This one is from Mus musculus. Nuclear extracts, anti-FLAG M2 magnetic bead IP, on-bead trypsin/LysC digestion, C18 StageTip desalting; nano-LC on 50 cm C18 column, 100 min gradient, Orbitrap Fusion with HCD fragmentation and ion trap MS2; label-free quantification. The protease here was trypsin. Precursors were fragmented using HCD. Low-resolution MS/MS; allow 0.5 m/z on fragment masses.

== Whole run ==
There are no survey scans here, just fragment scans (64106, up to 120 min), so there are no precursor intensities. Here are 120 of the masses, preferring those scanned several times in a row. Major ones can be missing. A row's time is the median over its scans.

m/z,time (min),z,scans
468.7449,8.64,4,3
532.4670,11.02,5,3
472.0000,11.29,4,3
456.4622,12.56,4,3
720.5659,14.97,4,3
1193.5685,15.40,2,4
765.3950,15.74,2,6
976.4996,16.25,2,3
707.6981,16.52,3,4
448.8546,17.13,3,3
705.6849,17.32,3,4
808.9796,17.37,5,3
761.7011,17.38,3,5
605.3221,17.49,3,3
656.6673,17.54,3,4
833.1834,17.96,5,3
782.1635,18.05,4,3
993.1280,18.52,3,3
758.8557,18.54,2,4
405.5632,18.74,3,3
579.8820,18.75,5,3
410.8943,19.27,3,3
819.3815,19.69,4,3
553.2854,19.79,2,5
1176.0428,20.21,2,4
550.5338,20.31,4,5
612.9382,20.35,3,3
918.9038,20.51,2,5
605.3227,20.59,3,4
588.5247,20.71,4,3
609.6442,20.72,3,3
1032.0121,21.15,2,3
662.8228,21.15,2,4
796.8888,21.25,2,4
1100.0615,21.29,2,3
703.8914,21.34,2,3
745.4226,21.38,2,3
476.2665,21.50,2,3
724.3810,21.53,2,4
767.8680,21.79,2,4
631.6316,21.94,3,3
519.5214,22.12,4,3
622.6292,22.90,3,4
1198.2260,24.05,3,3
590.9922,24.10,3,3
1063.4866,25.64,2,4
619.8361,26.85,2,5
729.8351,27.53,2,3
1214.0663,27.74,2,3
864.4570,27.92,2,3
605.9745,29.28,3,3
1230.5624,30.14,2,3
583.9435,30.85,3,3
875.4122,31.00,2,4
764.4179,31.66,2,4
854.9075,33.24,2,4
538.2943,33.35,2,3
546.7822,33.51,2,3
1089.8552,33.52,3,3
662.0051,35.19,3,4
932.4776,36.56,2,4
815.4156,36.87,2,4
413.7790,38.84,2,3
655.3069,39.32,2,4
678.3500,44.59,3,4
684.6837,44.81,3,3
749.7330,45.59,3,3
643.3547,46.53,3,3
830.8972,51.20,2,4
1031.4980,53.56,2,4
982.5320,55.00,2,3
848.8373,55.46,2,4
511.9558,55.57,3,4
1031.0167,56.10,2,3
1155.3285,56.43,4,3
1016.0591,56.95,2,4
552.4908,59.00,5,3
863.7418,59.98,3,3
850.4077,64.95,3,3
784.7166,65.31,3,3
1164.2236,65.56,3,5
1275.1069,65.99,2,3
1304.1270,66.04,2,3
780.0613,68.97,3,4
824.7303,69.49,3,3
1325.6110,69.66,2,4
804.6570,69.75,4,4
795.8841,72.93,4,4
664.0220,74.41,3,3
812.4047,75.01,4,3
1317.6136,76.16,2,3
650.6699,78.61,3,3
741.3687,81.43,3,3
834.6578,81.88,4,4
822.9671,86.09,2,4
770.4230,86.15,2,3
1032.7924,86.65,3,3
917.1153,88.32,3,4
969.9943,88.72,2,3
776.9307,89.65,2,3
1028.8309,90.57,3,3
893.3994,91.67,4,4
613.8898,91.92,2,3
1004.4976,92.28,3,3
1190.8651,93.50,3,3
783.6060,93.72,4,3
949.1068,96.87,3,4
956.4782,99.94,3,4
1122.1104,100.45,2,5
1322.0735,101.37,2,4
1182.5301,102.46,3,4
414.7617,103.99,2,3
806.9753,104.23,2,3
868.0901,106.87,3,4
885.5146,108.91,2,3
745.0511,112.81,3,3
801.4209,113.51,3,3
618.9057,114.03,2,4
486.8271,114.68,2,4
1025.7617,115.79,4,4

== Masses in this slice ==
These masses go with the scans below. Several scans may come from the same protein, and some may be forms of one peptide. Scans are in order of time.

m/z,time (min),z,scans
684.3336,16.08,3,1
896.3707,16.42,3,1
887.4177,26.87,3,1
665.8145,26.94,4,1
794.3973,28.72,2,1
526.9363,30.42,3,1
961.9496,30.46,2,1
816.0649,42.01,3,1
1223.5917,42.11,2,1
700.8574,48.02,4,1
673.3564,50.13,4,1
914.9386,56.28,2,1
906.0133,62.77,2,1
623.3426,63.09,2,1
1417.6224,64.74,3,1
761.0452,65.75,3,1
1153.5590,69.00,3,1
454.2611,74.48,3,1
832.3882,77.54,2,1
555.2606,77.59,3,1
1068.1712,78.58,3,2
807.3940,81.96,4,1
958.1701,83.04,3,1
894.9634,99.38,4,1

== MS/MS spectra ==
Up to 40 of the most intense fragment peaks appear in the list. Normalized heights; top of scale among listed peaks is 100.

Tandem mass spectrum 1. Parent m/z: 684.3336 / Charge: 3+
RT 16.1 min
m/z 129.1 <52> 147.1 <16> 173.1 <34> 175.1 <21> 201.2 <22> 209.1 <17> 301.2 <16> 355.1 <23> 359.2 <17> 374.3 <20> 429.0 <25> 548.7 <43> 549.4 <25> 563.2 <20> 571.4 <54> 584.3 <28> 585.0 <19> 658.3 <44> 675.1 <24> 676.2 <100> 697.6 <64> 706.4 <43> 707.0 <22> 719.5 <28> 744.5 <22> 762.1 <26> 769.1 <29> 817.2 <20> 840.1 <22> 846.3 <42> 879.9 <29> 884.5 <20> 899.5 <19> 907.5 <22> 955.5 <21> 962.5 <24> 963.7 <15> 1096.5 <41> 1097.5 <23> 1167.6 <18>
Potential peptides:
#1 KMLAVDPEAPTEEEHAQR - 90%
Fragment assignments: y1 at 175.1; b3-H2O at 355.1; y3 at 374.3; y9²⁺ at 548.7; y10²⁺ at 584.3; b6 at 658.3; y12²⁺ at 697.6; b13²⁺ at 706.4; y6 at 769.1; y15²⁺ at 840.1; b8 at 884.5; b9 at 955.5; y9 at 1096.5; y9 13C at 1097.5; y10 at 1167.6

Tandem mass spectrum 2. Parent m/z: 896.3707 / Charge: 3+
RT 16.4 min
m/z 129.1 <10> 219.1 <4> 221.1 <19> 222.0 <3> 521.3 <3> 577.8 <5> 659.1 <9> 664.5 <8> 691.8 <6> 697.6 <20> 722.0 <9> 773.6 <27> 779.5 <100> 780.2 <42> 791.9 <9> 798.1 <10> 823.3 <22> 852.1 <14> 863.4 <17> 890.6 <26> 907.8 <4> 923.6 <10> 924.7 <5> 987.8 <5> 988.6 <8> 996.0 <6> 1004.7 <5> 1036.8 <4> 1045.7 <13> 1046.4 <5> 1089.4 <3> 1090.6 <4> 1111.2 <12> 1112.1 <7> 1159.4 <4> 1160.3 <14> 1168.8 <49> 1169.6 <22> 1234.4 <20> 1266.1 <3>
Potential peptides:
#1 GVGDLRESKVNGDDHHEEDMDMSD - 90%
Fragment assignments: a2 at 129.1; y2 at 221.1; b10²⁺ at 521.3; b18³⁺ at 659.1; b13²⁺ at 664.5; b19³⁺ or y18³⁺ at 697.6; b14²⁺ at 722.0; b21³⁺ at 779.5; b22³⁺ at 823.3; b23³⁺ at 852.1; p-H2O³⁺ at 890.6; b17²⁺ at 923.6; b18²⁺ at 987.8; b19²⁺ or y18²⁺ at 1045.7; b20²⁺ at 1111.2; b21-H2O²⁺ at 1159.4; b21-NH3²⁺ at 1160.3; b21²⁺ at 1168.8; b22²⁺ at 1234.4; y22²⁺ at 1266.1

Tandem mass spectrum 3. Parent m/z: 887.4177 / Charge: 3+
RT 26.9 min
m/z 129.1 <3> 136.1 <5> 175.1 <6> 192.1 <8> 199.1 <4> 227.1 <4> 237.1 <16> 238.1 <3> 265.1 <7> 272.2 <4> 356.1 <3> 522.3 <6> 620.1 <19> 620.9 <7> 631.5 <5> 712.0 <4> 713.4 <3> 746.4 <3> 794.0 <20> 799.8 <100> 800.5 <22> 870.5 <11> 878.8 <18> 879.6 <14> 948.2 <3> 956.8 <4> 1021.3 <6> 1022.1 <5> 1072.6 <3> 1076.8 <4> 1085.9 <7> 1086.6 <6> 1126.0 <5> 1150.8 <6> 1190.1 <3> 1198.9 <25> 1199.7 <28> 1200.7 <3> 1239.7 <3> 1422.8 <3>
Potential peptides:
#1 YTPEEEQDLEKQGTEHDGQSLVK - 90%
Fragment assignments: y1-H2O at 129.1; a2 at 237.1; b2 at 265.1; b5 at 620.1; b5 13C at 620.9; y6 at 631.5; y7 at 746.4; y21³⁺ at 799.8; y17²⁺ at 956.8; y18²⁺ at 1021.3; y21²⁺ or b21-H2O²⁺ at 1198.9

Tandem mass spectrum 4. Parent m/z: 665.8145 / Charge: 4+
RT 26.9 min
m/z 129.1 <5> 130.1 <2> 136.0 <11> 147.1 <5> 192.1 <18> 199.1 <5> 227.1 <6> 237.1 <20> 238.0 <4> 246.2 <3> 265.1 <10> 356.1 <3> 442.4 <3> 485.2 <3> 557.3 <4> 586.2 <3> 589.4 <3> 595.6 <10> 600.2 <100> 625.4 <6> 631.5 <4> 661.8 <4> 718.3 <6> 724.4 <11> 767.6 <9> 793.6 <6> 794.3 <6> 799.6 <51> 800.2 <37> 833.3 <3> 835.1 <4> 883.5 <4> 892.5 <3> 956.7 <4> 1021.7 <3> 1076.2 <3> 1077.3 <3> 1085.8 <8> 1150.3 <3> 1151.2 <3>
The same neutral mass as scan 3, at another charge and at about the same time. The peaks in common include scan 3's b2, y6, y17²⁺ and y21³⁺.
Potential peptides:
#1 YTPEEEQDLEKQGTEHDGQSLVK - 99%
Fragment assignments: y1-H2O at 129.1; Imm-Y at 136.0; y1 at 147.1; a2 at 237.1; y2 at 246.2; b2 at 265.1; y8²⁺ at 442.4; y16³⁺ at 595.6; y6 at 631.5; y19³⁺ at 724.4; y21³⁺ at 799.6; y15²⁺ at 835.1; y8 at 883.5; y16²⁺ at 892.5; y17²⁺ at 956.7; y19²⁺ at 1085.8; y20²⁺ at 1150.3

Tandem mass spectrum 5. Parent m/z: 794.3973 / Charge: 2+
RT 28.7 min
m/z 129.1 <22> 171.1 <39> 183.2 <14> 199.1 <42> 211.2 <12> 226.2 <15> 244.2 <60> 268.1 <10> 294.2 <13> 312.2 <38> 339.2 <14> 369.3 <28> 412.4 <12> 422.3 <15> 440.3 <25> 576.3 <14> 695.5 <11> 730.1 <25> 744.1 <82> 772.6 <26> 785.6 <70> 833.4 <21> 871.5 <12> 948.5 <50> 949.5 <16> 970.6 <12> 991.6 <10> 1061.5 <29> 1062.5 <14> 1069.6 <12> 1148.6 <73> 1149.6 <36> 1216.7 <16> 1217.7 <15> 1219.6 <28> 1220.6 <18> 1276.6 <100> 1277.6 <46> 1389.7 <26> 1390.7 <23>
Potential peptides:
#1 TPLGASLDEQSSGTPK - 99%
Fragment assignments: y1-H2O at 129.1; a2 at 171.1; b2 at 199.1; y2-H2O at 226.2; y2 at 244.2; b3-H2O at 294.2; b3 at 312.2; b4 at 369.3; a5 at 412.4; b5-H2O at 422.3; b5 at 440.3; y6 at 576.3; y14²⁺ at 695.5; y15²⁺ at 744.1; p-H2O²⁺ at 785.6; y8 at 833.4; y9 at 948.5; y9 13C at 949.5; y10 at 1061.5; y10 13C at 1062.5; y11 at 1148.6; y11 13C at 1149.6; y12 at 1219.6; y12 13C at 1220.6; y13 at 1276.6; y13 13C at 1277.6; y14 at 1389.7; y14 13C at 1390.7

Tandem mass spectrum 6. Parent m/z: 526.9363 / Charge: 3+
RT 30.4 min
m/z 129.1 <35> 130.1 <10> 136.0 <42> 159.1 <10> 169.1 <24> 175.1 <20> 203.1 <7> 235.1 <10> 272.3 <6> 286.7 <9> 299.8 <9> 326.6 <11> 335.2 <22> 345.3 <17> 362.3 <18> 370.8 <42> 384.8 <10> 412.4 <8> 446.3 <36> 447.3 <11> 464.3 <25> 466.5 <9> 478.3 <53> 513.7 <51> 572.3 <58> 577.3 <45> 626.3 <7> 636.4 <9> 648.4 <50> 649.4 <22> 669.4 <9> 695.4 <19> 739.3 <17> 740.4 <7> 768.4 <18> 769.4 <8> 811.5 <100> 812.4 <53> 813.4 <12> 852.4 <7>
Potential peptides:
#1 GEKEQPVYAMTGLR - 99%
Fragment assignments: Imm-Y at 136.0; a2 at 159.1; b2-H2O at 169.1; y1 at 175.1; b5²⁺ at 286.7; b6²⁺ at 335.2; y3 at 345.3; b7²⁺ at 384.8; y4 at 446.3; y4 13C at 447.3; b8²⁺ at 466.5; b5 at 572.3; y5 at 577.3; y6 at 648.4; y6 13C at 649.4; b6 at 669.4; b7 at 768.4; b7 13C at 769.4; y7 at 811.5; y7 13C at 812.4

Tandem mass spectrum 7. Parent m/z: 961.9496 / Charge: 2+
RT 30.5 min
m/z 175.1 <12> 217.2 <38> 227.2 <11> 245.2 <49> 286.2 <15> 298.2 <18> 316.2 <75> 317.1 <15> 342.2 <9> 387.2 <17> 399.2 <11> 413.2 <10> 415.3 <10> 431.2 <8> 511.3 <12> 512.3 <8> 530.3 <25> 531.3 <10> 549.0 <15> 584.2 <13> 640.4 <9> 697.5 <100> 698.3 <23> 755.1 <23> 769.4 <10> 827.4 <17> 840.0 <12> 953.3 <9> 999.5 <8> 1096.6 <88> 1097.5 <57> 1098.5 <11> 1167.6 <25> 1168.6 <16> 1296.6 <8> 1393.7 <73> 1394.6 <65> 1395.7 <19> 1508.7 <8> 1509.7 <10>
Relative to scan 1, the neutral mass is about 128.09 Da lighter. Recurring here: scan 1's y1, y6, y9, y9²⁺, y10, y10²⁺, y12²⁺ and y15²⁺. Moved by the same mass: that scan's b6 to 530.3 (b5 here), b9 to 827.4 (b8 here).
Potential peptides:
#1 MLAVDPEAPTEEEHAQR - 99%
Fragment assignments: y1 at 175.1; a2 at 217.2; b2-H2O at 227.2; b2 at 245.2; y2-NH3 at 286.2; b3-H2O at 298.2; b3 at 316.2; a4 at 387.2; b4 at 415.3; y4 at 511.3; b5 at 530.3; b5 13C at 531.3; y9²⁺ at 549.0; y10²⁺ at 584.2; y5 at 640.4; y12²⁺ at 697.5; y13²⁺ at 755.1; y6 at 769.4; b8 at 827.4; y15²⁺ at 840.0; p-H2O²⁺ at 953.3; y8 at 999.5; y9 at 1096.6; y9 13C at 1097.5; y10 at 1167.6; y10 13C at 1168.6; y11 at 1296.6; y12 at 1393.7; y12 13C at 1394.6; y13 at 1508.7; y13 13C at 1509.7

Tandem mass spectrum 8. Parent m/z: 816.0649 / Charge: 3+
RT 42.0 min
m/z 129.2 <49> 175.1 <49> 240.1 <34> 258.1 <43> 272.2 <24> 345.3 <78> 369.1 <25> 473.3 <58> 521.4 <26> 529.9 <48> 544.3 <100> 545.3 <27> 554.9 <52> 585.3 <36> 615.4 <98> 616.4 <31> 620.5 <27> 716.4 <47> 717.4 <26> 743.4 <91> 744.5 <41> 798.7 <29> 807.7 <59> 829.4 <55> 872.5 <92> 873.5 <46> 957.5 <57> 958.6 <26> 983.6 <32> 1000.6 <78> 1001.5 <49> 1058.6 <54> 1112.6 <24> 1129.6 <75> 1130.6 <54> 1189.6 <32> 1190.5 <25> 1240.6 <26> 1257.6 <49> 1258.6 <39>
Potential peptides:
#1 KEQAQMLQTMQEQEQAAQGLR - 99%
Fragment assignments: y1 at 175.1; b2 at 258.1; y3 at 345.3; b3-NH3 at 369.1; y4 at 473.3; b9²⁺ at 529.9; y5 at 544.3; y5 13C at 545.3; b5 at 585.3; y6 at 615.4; y6 13C at 616.4; y11-H2O²⁺ at 620.5; b6 at 716.4; b6 13C at 717.4; y7 at 743.4; y7 13C at 744.5; b7 at 829.4; y8 at 872.5; y8 13C at 873.5; b8 at 957.5; b8 13C at 958.6; y9 at 1000.6; y9 13C at 1001.5; b9 at 1058.6; y10-NH3 at 1112.6; y10 at 1129.6; y10 13C at 1130.6; b10 at 1189.6; b10 13C at 1190.5; y11-NH3 at 1240.6; y11 at 1257.6; y11 13C at 1258.6

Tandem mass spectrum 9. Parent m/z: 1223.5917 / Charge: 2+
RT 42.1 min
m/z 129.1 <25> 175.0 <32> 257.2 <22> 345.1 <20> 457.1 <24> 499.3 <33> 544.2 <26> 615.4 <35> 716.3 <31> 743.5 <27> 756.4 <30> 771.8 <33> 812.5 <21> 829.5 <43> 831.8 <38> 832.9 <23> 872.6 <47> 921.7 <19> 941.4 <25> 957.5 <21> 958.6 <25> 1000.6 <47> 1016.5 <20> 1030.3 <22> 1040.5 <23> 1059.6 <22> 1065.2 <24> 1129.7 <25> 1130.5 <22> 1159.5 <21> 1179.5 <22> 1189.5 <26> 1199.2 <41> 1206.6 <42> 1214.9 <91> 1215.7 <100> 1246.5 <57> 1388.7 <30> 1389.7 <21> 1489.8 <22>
Same neutral mass as scan 8, in a different charge state and at about the same time. Recurring here: that scan's y1, y3, y5, y6, y7, y8, y9 and y10.
Potential peptides:
#1 KEQAQMLQTMQEQEQAAQGLR - 99%
Fragment assignments: y1 at 175.0; y3 at 345.1; b4 at 457.1; y5 at 544.2; y6 at 615.4; b6 at 716.3; y7 at 743.5; b7-NH3 at 812.5; b7 at 829.5; y8 at 872.6; b8 at 957.5; y9 at 1000.6; b9-H2O at 1040.5; y10 at 1129.7; y10 13C at 1130.5; y20²⁺ at 1159.5; b10 at 1189.5; p-H2O²⁺ at 1214.9; y12 at 1388.7; y12 13C at 1389.7; y13 at 1489.8

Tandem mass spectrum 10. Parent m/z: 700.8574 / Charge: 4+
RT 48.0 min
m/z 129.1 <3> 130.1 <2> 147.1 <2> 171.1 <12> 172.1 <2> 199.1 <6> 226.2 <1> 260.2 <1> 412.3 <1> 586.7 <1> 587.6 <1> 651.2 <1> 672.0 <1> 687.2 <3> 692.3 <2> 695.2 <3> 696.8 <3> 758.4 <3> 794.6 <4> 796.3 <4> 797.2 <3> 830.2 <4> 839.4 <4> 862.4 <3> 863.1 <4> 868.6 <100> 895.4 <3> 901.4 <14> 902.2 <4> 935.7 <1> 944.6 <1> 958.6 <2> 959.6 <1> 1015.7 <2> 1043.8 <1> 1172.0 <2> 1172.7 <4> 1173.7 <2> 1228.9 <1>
Potential peptides:
#1 VVSENSRQELASQAERAEELGQELK - 99%
Fragment assignments: y1-H2O at 129.1; a2 at 171.1; b2 at 199.1; y20³⁺ at 758.4; y14²⁺ at 794.6; y21³⁺ at 796.3; y15²⁺ at 830.2; y22³⁺ at 839.4; y23³⁺ at 868.6; y24³⁺ at 901.4; y10 at 1172.7; y10 13C at 1173.7

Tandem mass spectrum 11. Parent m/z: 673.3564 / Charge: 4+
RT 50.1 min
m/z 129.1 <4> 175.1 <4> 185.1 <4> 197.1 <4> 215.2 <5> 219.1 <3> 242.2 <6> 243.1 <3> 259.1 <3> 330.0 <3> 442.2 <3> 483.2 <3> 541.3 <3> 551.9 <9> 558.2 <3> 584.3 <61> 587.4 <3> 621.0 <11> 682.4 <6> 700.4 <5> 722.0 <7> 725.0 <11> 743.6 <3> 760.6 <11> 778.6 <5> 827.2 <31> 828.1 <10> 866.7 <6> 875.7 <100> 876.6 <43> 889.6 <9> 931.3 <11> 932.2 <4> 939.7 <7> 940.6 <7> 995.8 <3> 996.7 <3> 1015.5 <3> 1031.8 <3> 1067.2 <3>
Potential peptides:
#1 GTGNEVAALQPPLVQLHEGSPYTRR - 99%
Fragment assignments: y1 at 175.1; b4 at 330.0; b5-NH3 at 442.2; y8²⁺ at 483.2; b6-NH3 at 541.3; y9²⁺ or y14³⁺ at 551.9; b6 at 558.2; y15³⁺ at 584.3; y16-H2O³⁺ or y16-NH3³⁺ at 621.0; b8 at 700.4; y12²⁺ at 722.0; y13²⁺ at 778.6; y14²⁺ at 827.2; y15²⁺ at 875.7; y16²⁺ at 939.7; y18²⁺ at 1031.8; y19²⁺ at 1067.2

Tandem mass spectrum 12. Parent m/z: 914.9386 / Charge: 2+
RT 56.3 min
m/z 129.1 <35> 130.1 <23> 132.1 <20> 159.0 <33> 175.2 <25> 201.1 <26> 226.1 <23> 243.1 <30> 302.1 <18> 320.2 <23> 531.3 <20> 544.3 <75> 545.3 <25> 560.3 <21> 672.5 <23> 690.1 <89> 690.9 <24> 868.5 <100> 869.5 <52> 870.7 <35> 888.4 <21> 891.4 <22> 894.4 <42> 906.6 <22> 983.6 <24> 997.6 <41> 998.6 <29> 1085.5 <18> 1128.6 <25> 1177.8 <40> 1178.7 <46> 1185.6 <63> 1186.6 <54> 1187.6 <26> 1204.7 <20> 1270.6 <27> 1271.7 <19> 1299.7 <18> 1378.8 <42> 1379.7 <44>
Potential peptides:
#1 AELNCLGMEPVQPANSR - 99%
Fragment assignments: y1 at 175.2; b2 at 201.1; b5 at 531.3; y5 at 544.3; y5 13C at 545.3; y6 at 672.5; y8 at 868.5; y8 13C at 869.5; y9 at 997.6; y9 13C at 998.6; y10 at 1128.6; y11 at 1185.6; y11 13C at 1186.6

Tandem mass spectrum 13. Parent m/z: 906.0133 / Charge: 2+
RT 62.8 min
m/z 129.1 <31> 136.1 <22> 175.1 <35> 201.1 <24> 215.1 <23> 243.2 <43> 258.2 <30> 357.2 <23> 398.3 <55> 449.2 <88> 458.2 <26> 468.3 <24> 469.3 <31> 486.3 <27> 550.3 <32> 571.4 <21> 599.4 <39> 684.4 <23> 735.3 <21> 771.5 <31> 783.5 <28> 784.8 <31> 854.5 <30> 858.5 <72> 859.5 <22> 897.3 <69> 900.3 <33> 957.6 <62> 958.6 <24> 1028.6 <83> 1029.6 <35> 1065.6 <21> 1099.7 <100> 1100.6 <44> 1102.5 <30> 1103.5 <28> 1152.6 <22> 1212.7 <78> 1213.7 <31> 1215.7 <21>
Potential peptides:
#1 EIVSGLLAAVSSSKAPGPK - 99%
Fragment assignments: y1-H2O at 129.1; a2 at 215.1; b2 at 243.2; y4 at 398.3; a5 at 458.2; b5-H2O at 468.3; y5 at 469.3; b5 at 486.3; y12²⁺ at 550.3; a6 at 571.4; b6 at 599.4; y7 at 684.4; y16²⁺ at 735.3; y8 at 771.5; b8 at 783.5; b17²⁺ or y17²⁺ at 784.8; b9 at 854.5; y9 at 858.5; y9 13C at 859.5; p-H2O²⁺ at 897.3; y10 at 957.6; y10 13C at 958.6; y11 at 1028.6; y11 13C at 1029.6; y12 at 1099.7; y12 13C at 1100.6; y13 at 1212.7; y13 13C at 1213.7

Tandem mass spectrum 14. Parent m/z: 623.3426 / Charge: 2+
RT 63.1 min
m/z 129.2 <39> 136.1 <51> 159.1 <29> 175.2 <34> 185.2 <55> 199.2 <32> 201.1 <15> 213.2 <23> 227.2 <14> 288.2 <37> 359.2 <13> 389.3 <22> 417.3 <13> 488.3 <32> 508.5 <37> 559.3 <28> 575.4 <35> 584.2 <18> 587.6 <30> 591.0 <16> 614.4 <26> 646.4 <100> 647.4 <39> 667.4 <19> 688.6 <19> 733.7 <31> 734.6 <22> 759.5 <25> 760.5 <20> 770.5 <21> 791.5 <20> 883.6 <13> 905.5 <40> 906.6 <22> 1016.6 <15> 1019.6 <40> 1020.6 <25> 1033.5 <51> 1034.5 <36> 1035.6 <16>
Potential peptides:
#1 LVQNCLWTLR - 99%
Fragment assignments: Imm-W at 159.1; y1 at 175.2; a2 at 185.2; b2 at 213.2; y2 at 288.2; y3 at 389.3; y4 at 575.4; p-H2O²⁺ at 614.4; y5 at 688.6; y6 at 791.5; y7 at 905.5; y7 13C at 906.6; y8-NH3 at 1016.6; y8 at 1033.5; y8 13C at 1034.5

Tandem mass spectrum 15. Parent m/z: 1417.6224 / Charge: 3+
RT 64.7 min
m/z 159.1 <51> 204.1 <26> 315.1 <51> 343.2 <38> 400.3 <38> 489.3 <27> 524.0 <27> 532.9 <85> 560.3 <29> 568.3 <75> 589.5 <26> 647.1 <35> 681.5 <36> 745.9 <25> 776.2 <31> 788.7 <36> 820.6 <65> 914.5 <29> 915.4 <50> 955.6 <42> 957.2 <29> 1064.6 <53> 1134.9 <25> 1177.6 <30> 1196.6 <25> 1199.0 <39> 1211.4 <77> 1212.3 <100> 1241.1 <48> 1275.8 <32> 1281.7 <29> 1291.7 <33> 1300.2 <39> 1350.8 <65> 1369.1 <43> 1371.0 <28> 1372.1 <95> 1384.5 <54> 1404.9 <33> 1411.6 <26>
Potential peptides:
#1 SSWQASETEDLSTETTTQDEDEDDEEDLPGTKLPAPAGR - 90%
Fragment assignments: Imm-W at 159.1; b3-H2O at 343.2; y4 at 400.3; b4 at 489.3; y11²⁺ at 532.9; b5 at 560.3; y6 at 568.3; y12²⁺ at 589.5; b6 or y13²⁺ at 647.1; y7 at 681.5; b7 or y15²⁺ at 776.2; y18²⁺ at 955.6; y11 at 1064.6; y21²⁺ at 1134.9; y12 at 1177.6; y33-H2O³⁺ or y33-NH3³⁺ at 1196.6; y22²⁺ at 1199.0; y24²⁺ at 1300.2; y25²⁺ at 1350.8; p-H2O³⁺ at 1411.6

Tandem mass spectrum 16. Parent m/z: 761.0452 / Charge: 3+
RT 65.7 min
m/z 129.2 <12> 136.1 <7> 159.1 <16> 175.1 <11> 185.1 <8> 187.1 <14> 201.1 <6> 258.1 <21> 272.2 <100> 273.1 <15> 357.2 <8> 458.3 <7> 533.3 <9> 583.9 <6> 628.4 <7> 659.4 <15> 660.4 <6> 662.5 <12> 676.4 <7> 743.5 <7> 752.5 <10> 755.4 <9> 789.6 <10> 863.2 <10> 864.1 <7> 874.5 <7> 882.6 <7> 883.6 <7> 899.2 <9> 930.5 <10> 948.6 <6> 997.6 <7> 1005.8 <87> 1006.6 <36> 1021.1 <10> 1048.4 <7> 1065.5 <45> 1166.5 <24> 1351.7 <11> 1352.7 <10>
Potential peptides:
#1 RAELEMWLQGHPEFAVDPR - 90%
Fragment assignments: a1 at 129.2; Imm-W at 159.1; y1 at 175.1; y2 at 272.2; b3 at 357.2; b11²⁺ at 676.4; b13²⁺ at 789.6; b14²⁺ at 863.2; y8 at 930.5; b17²⁺ at 1005.8; b11 at 1351.7; b11 13C at 1352.7

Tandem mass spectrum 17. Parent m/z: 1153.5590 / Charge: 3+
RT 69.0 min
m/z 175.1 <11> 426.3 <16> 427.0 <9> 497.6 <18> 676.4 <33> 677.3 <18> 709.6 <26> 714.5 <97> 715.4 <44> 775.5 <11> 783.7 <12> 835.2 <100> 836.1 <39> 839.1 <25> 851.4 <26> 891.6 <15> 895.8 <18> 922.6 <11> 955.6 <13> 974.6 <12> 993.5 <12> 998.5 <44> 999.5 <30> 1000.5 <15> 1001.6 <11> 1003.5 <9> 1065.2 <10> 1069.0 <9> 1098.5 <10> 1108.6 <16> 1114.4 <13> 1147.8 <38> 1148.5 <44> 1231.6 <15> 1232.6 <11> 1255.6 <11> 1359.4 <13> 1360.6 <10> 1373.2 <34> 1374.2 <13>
Potential peptides:
#1 VRAAMFPETLDEGMQIPSTQFDAAHPTNVQR with an M+1 precursor - 80%
#2 VRAAMFPETLDEGMQ[Deamidated]IPSTQFDAAHPTNVQR - 5%
The extra dalton could be deamidation or an isotope peak.
Fragment assignments, assuming the first: y1 at 175.1; y7²⁺ at 426.3; y9²⁺ at 497.6; b6 at 676.4; b6 13C at 677.3; b13²⁺ at 709.6; y6 at 714.5; y6 13C at 715.4; y15²⁺ at 835.2; b15²⁺ at 839.1; y7 at 851.4; y16²⁺ at 891.6; y24³⁺ or b16²⁺ at 895.8; y8 at 922.6; y17²⁺ at 955.6; y9 at 993.5; b9 at 1003.5; y10 at 1108.6; y20²⁺ or y30-H2O³⁺ at 1114.4; b11 at 1231.6; b11 13C at 1232.6; y11 at 1255.6

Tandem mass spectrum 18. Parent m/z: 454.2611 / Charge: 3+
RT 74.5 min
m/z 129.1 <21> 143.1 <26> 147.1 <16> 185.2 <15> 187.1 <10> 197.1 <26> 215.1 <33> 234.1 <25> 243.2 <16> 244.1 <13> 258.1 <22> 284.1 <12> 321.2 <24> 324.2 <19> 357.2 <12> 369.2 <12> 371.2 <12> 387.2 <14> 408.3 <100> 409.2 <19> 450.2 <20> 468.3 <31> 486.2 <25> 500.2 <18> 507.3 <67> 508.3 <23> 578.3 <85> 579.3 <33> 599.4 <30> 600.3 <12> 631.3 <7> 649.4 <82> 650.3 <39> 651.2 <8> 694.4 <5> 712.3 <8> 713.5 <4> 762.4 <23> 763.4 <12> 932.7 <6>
Against scan 13, the neutral mass is about 450.25 Da lighter. The peaks in common include scan 13's b2, b5 and b6. Shifted by that mass: that scan's y7 to 234.1 (y2 here), y8 to 321.2 (y3 here), y9 to 408.3 (y4 here), y10 to 507.3 (y5 here), y11 to 578.3 (y6 here).
Potential peptides:
#1 EIVSGLLAAVSSSK - 99%
Fragment assignments: y1-H2O at 129.1; y1 at 147.1; a2 at 215.1; y2 at 234.1; b2 at 243.2; y3 at 321.2; b3-H2O at 324.2; b7²⁺ at 357.2; y4 at 408.3; y4 13C at 409.2; b5-H2O or b10-H2O²⁺ at 468.3; b5 at 486.2; y5 at 507.3; y5 13C at 508.3; y6 at 578.3; y6 13C at 579.3; b6 at 599.4; b6 13C at 600.3; y7-H2O at 631.3; y7 at 649.4; y7 13C at 650.3; b7-H2O at 694.4; b7 at 712.3; b7 13C at 713.5; y8 at 762.4; y8 13C at 763.4; y10 at 932.7

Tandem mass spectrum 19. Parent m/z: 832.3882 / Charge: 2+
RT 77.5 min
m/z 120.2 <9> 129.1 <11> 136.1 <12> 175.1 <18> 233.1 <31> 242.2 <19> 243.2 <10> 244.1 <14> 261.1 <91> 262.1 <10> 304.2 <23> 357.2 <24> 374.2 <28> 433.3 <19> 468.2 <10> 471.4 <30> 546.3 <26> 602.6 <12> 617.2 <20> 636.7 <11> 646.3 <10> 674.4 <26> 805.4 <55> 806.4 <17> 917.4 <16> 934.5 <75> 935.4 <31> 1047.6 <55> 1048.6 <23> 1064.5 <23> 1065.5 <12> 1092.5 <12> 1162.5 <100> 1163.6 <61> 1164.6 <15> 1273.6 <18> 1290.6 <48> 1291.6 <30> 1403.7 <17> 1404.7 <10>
Potential peptides:
#1 MELQDLEMQLEER - 99%
Fragment assignments: y1 at 175.1; a2 at 233.1; b2-NH3 at 244.1; b2 at 261.1; y2 at 304.2; b3 at 374.2; y3 at 433.3; y7²⁺ at 468.2; y4 at 546.3; b5 at 617.2; y5 at 674.4; y6 at 805.4; y6 13C at 806.4; y7-NH3 at 917.4; y7 at 934.5; y7 13C at 935.4; y8 at 1047.6; y8 13C at 1048.6; y9 at 1162.5; y9 13C at 1163.6; y10-NH3 at 1273.6; y10 at 1290.6; y10 13C at 1291.6; y11 at 1403.7; y11 13C at 1404.7

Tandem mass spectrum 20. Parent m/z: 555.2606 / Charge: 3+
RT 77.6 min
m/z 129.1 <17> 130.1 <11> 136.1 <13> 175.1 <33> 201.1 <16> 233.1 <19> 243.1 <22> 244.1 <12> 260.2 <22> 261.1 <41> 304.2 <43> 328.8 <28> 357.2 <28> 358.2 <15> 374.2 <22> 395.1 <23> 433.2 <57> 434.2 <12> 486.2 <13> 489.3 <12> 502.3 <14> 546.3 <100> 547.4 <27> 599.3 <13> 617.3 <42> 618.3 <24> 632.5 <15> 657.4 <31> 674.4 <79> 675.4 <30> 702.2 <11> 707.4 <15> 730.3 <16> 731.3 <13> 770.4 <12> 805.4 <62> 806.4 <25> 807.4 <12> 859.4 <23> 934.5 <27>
Same neutral mass as scan 19, at another charge and at about the same time. Recurring here: scan 19's b5, y1, y2, y3, y4, y5, y6 and y7.
Potential peptides:
#1 MELQDLEMQLEER - 99%
Fragment assignments: y1 at 175.1; a2 at 233.1; b2-H2O at 243.1; b2 at 261.1; y2 at 304.2; b3 at 374.2; y3 at 433.2; y3 13C at 434.2; b4 at 502.3; y4 at 546.3; y4 13C at 547.4; b5-H2O at 599.3; b5 at 617.3; y5-NH3 at 657.4; y5 at 674.4; y5 13C at 675.4; b6 at 730.3; y6 at 805.4; y6 13C at 806.4; b7 at 859.4; y7 at 934.5

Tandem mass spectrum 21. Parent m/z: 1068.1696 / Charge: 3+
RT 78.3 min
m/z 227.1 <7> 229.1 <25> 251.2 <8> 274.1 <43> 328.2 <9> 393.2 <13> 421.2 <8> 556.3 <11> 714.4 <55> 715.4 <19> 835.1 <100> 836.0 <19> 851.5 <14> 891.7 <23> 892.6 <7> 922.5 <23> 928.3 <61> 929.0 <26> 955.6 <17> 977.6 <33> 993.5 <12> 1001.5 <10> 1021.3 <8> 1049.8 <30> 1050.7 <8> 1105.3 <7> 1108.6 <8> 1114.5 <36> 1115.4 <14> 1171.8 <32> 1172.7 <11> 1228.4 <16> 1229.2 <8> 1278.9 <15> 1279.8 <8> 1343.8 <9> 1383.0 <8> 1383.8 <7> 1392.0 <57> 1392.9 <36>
Potential peptides:
#1 AAMFPETLDEGMQIPSTQFDAAHPTNVQR - 99%
Fragment assignments: b3 at 274.1; a4 at 393.2; b4 at 421.2; y6 at 714.4; y6 13C at 715.4; y15²⁺ at 835.1; y7 at 851.5; y16²⁺ at 891.7; y8 at 922.5; y25³⁺ at 928.3; y17²⁺ at 955.6; y26³⁺ at 977.6; y9 at 993.5; y18²⁺ at 1021.3; y19²⁺ at 1049.8; y10 at 1108.6; y20²⁺ at 1114.5; y21²⁺ at 1171.8; y22²⁺ at 1228.4; y23²⁺ at 1278.9; y25²⁺ at 1392.0

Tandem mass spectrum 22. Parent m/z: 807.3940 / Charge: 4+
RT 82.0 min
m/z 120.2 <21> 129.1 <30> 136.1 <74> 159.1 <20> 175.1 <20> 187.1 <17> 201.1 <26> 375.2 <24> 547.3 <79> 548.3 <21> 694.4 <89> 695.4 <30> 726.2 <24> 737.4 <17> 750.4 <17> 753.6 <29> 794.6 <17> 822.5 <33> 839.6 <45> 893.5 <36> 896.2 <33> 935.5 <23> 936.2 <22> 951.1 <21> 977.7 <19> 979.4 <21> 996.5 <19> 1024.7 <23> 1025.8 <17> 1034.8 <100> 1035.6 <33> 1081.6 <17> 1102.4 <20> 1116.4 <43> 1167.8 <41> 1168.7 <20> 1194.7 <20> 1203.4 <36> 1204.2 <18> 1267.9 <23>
Potential peptides:
#1 GVVYLGHLPSTLSESHIYNYCAQFGDISR - 99%
Fragment assignments: Imm-F at 120.2; a2 at 129.1; Imm-Y at 136.1; y1 at 175.1; y3 at 375.2; y5 at 547.3; y5 13C at 548.3; y6 at 694.4; y6 13C at 695.4; y7 at 822.5; b16²⁺ or b8 at 839.6; y8 at 893.5; b17²⁺ at 896.2; b18²⁺ at 977.7; y9-NH3 at 979.4; y9 at 996.5; b19²⁺ at 1034.8; y19²⁺ at 1102.4; b20²⁺ at 1116.4; b21²⁺ at 1167.8; y21²⁺ at 1194.7; b22²⁺ at 1203.4

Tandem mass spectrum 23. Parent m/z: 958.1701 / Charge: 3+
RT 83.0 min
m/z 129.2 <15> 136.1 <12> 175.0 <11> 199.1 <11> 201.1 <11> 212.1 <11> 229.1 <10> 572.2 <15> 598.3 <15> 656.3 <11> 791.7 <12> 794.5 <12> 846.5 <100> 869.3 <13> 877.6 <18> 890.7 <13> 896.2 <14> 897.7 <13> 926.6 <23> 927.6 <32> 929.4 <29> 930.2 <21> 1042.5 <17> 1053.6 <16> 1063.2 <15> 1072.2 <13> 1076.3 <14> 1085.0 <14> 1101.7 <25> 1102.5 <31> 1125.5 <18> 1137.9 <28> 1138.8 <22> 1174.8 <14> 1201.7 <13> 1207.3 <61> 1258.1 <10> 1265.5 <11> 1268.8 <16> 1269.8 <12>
Potential peptides: unassigned

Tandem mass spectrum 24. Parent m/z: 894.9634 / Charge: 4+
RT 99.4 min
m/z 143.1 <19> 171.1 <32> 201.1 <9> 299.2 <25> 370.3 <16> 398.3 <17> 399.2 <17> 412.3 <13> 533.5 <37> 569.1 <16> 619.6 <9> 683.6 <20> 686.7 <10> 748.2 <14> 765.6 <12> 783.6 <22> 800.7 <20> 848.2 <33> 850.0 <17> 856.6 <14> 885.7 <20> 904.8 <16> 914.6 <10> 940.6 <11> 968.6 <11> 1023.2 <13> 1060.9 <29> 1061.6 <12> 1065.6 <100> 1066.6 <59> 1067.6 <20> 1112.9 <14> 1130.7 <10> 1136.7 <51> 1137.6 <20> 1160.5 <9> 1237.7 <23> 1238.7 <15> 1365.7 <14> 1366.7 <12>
Potential peptides:
#1 VAAGVLCELAQDKEAAEAIEAEGATAPLTELLHSR - 99%
Fragment assignments: a2 at 143.1; b2 at 171.1; b4 at 299.2; a5 at 370.3; b5 at 398.3; y3 at 399.2; y9²⁺ at 533.5; y10²⁺ at 569.1; y11²⁺ at 619.6; y13²⁺ at 683.6; y14²⁺ at 748.2; y15²⁺ at 783.6; y16²⁺ at 848.2; b17²⁺ at 850.0; b9 at 856.6; b18²⁺ at 885.7; y17²⁺ at 904.8; y8 at 968.6; y29³⁺ at 1023.2; y30³⁺ at 1060.9; y9 at 1065.6; y9 13C at 1066.6; y32³⁺ at 1112.9; y10 at 1136.7; y10 13C at 1137.6; y11 at 1237.7; y11 13C at 1238.7; y13 at 1365.7; y13 13C at 1366.7

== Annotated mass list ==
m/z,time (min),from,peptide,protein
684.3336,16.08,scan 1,KMLAVDPEAPTEEEHAQR,Itpka
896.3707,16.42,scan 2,GVGDLRESKVNGDDHHEEDMDMSD,Srsf11
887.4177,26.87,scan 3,YTPEEEQDLEKQGTEHDGQSLVK,Itprid2
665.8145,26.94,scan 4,YTPEEEQDLEKQGTEHDGQSLVK,Itprid2
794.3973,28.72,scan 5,TPLGASLDEQSSGTPK,Itprid2
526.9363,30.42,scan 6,GEKEQPVYAMTGLR,Agk
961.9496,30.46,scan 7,MLAVDPEAPTEEEHAQR,Itpka
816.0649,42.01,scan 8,KEQAQMLQTMQEQEQAAQGLR,Numa1
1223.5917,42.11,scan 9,KEQAQMLQTMQEQEQAAQGLR,Numa1
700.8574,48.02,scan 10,VVSENSRQELASQAERAEELGQELK,Numa1
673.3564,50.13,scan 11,GTGNEVAALQPPLVQLHEGSPYTRR,Col18a1
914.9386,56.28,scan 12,AELNCLGMEPVQPANSR,Chd8
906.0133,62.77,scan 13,EIVSGLLAAVSSSKAPGPK,Itprid2
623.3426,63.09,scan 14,LVQNCLWTLR,Ctnnb1 (or a close relative)
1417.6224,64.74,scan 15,SSWQASETEDLSTETTTQDEDEDDEEDLPGTKLPAPAGR,Itprid2
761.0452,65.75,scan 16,RAELEMWLQGHPEFAVDPR,Chd8
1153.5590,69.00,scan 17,VRAAMFPETLDEGMQIPSTQFDAAHPTNVQR with an M+1 precursor (uncertain),Ctnnb1
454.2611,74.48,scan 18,EIVSGLLAAVSSSK,Itprid2
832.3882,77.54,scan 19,MELQDLEMQLEER,Itprid2
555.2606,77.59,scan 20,MELQDLEMQLEER,Itprid2
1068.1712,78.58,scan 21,AAMFPETLDEGMQIPSTQFDAAHPTNVQR,Ctnnb1
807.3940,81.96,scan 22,GVVYLGHLPSTLSESHIYNYCAQFGDISR,Nifk
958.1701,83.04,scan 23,not assigned,-
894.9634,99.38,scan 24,VAAGVLCELAQDKEAAEAIEAEGATAPLTELLHSR,Ctnnb1

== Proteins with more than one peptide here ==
- Scans 1 and 7: 2 peptides of Inositol-trisphosphate 3-kinase A (Itpka, Q8R071). These scans cover residues 289-306 of its 459 residues.
- Scans 3, 4, 5, 13, 15, 18, 19 and 20: 6 peptides of Protein ITPRID2 (Itprid2, Q922B9). These scans cover residues 30-68, 85-100, 774-796, 1009-1021 and 1230-1248 of its 1252 residues.
- Scans 8, 9 and 10: 2 peptides of Nuclear mitotic apparatus protein 1 (Numa1, E9Q7G0). These scans cover residues 524-544 and 1302-1326 of its 2094 residues.
- Scans 12 and 16: 2 peptides of Chromodomain-helicase-DNA-binding protein 8 (Chd8, Q09XV5). These scans cover residues 2336-2354 and 2376-2392 of its 2582 residues.
- Scans 14, 17, 21 and 24: 4 peptides of Catenin beta-1 (Ctnnb1, Q02248). These scans cover residues 94-124, 377-386 and 613-647 of its 781 residues. 1 of the peptides could also come from a close relative.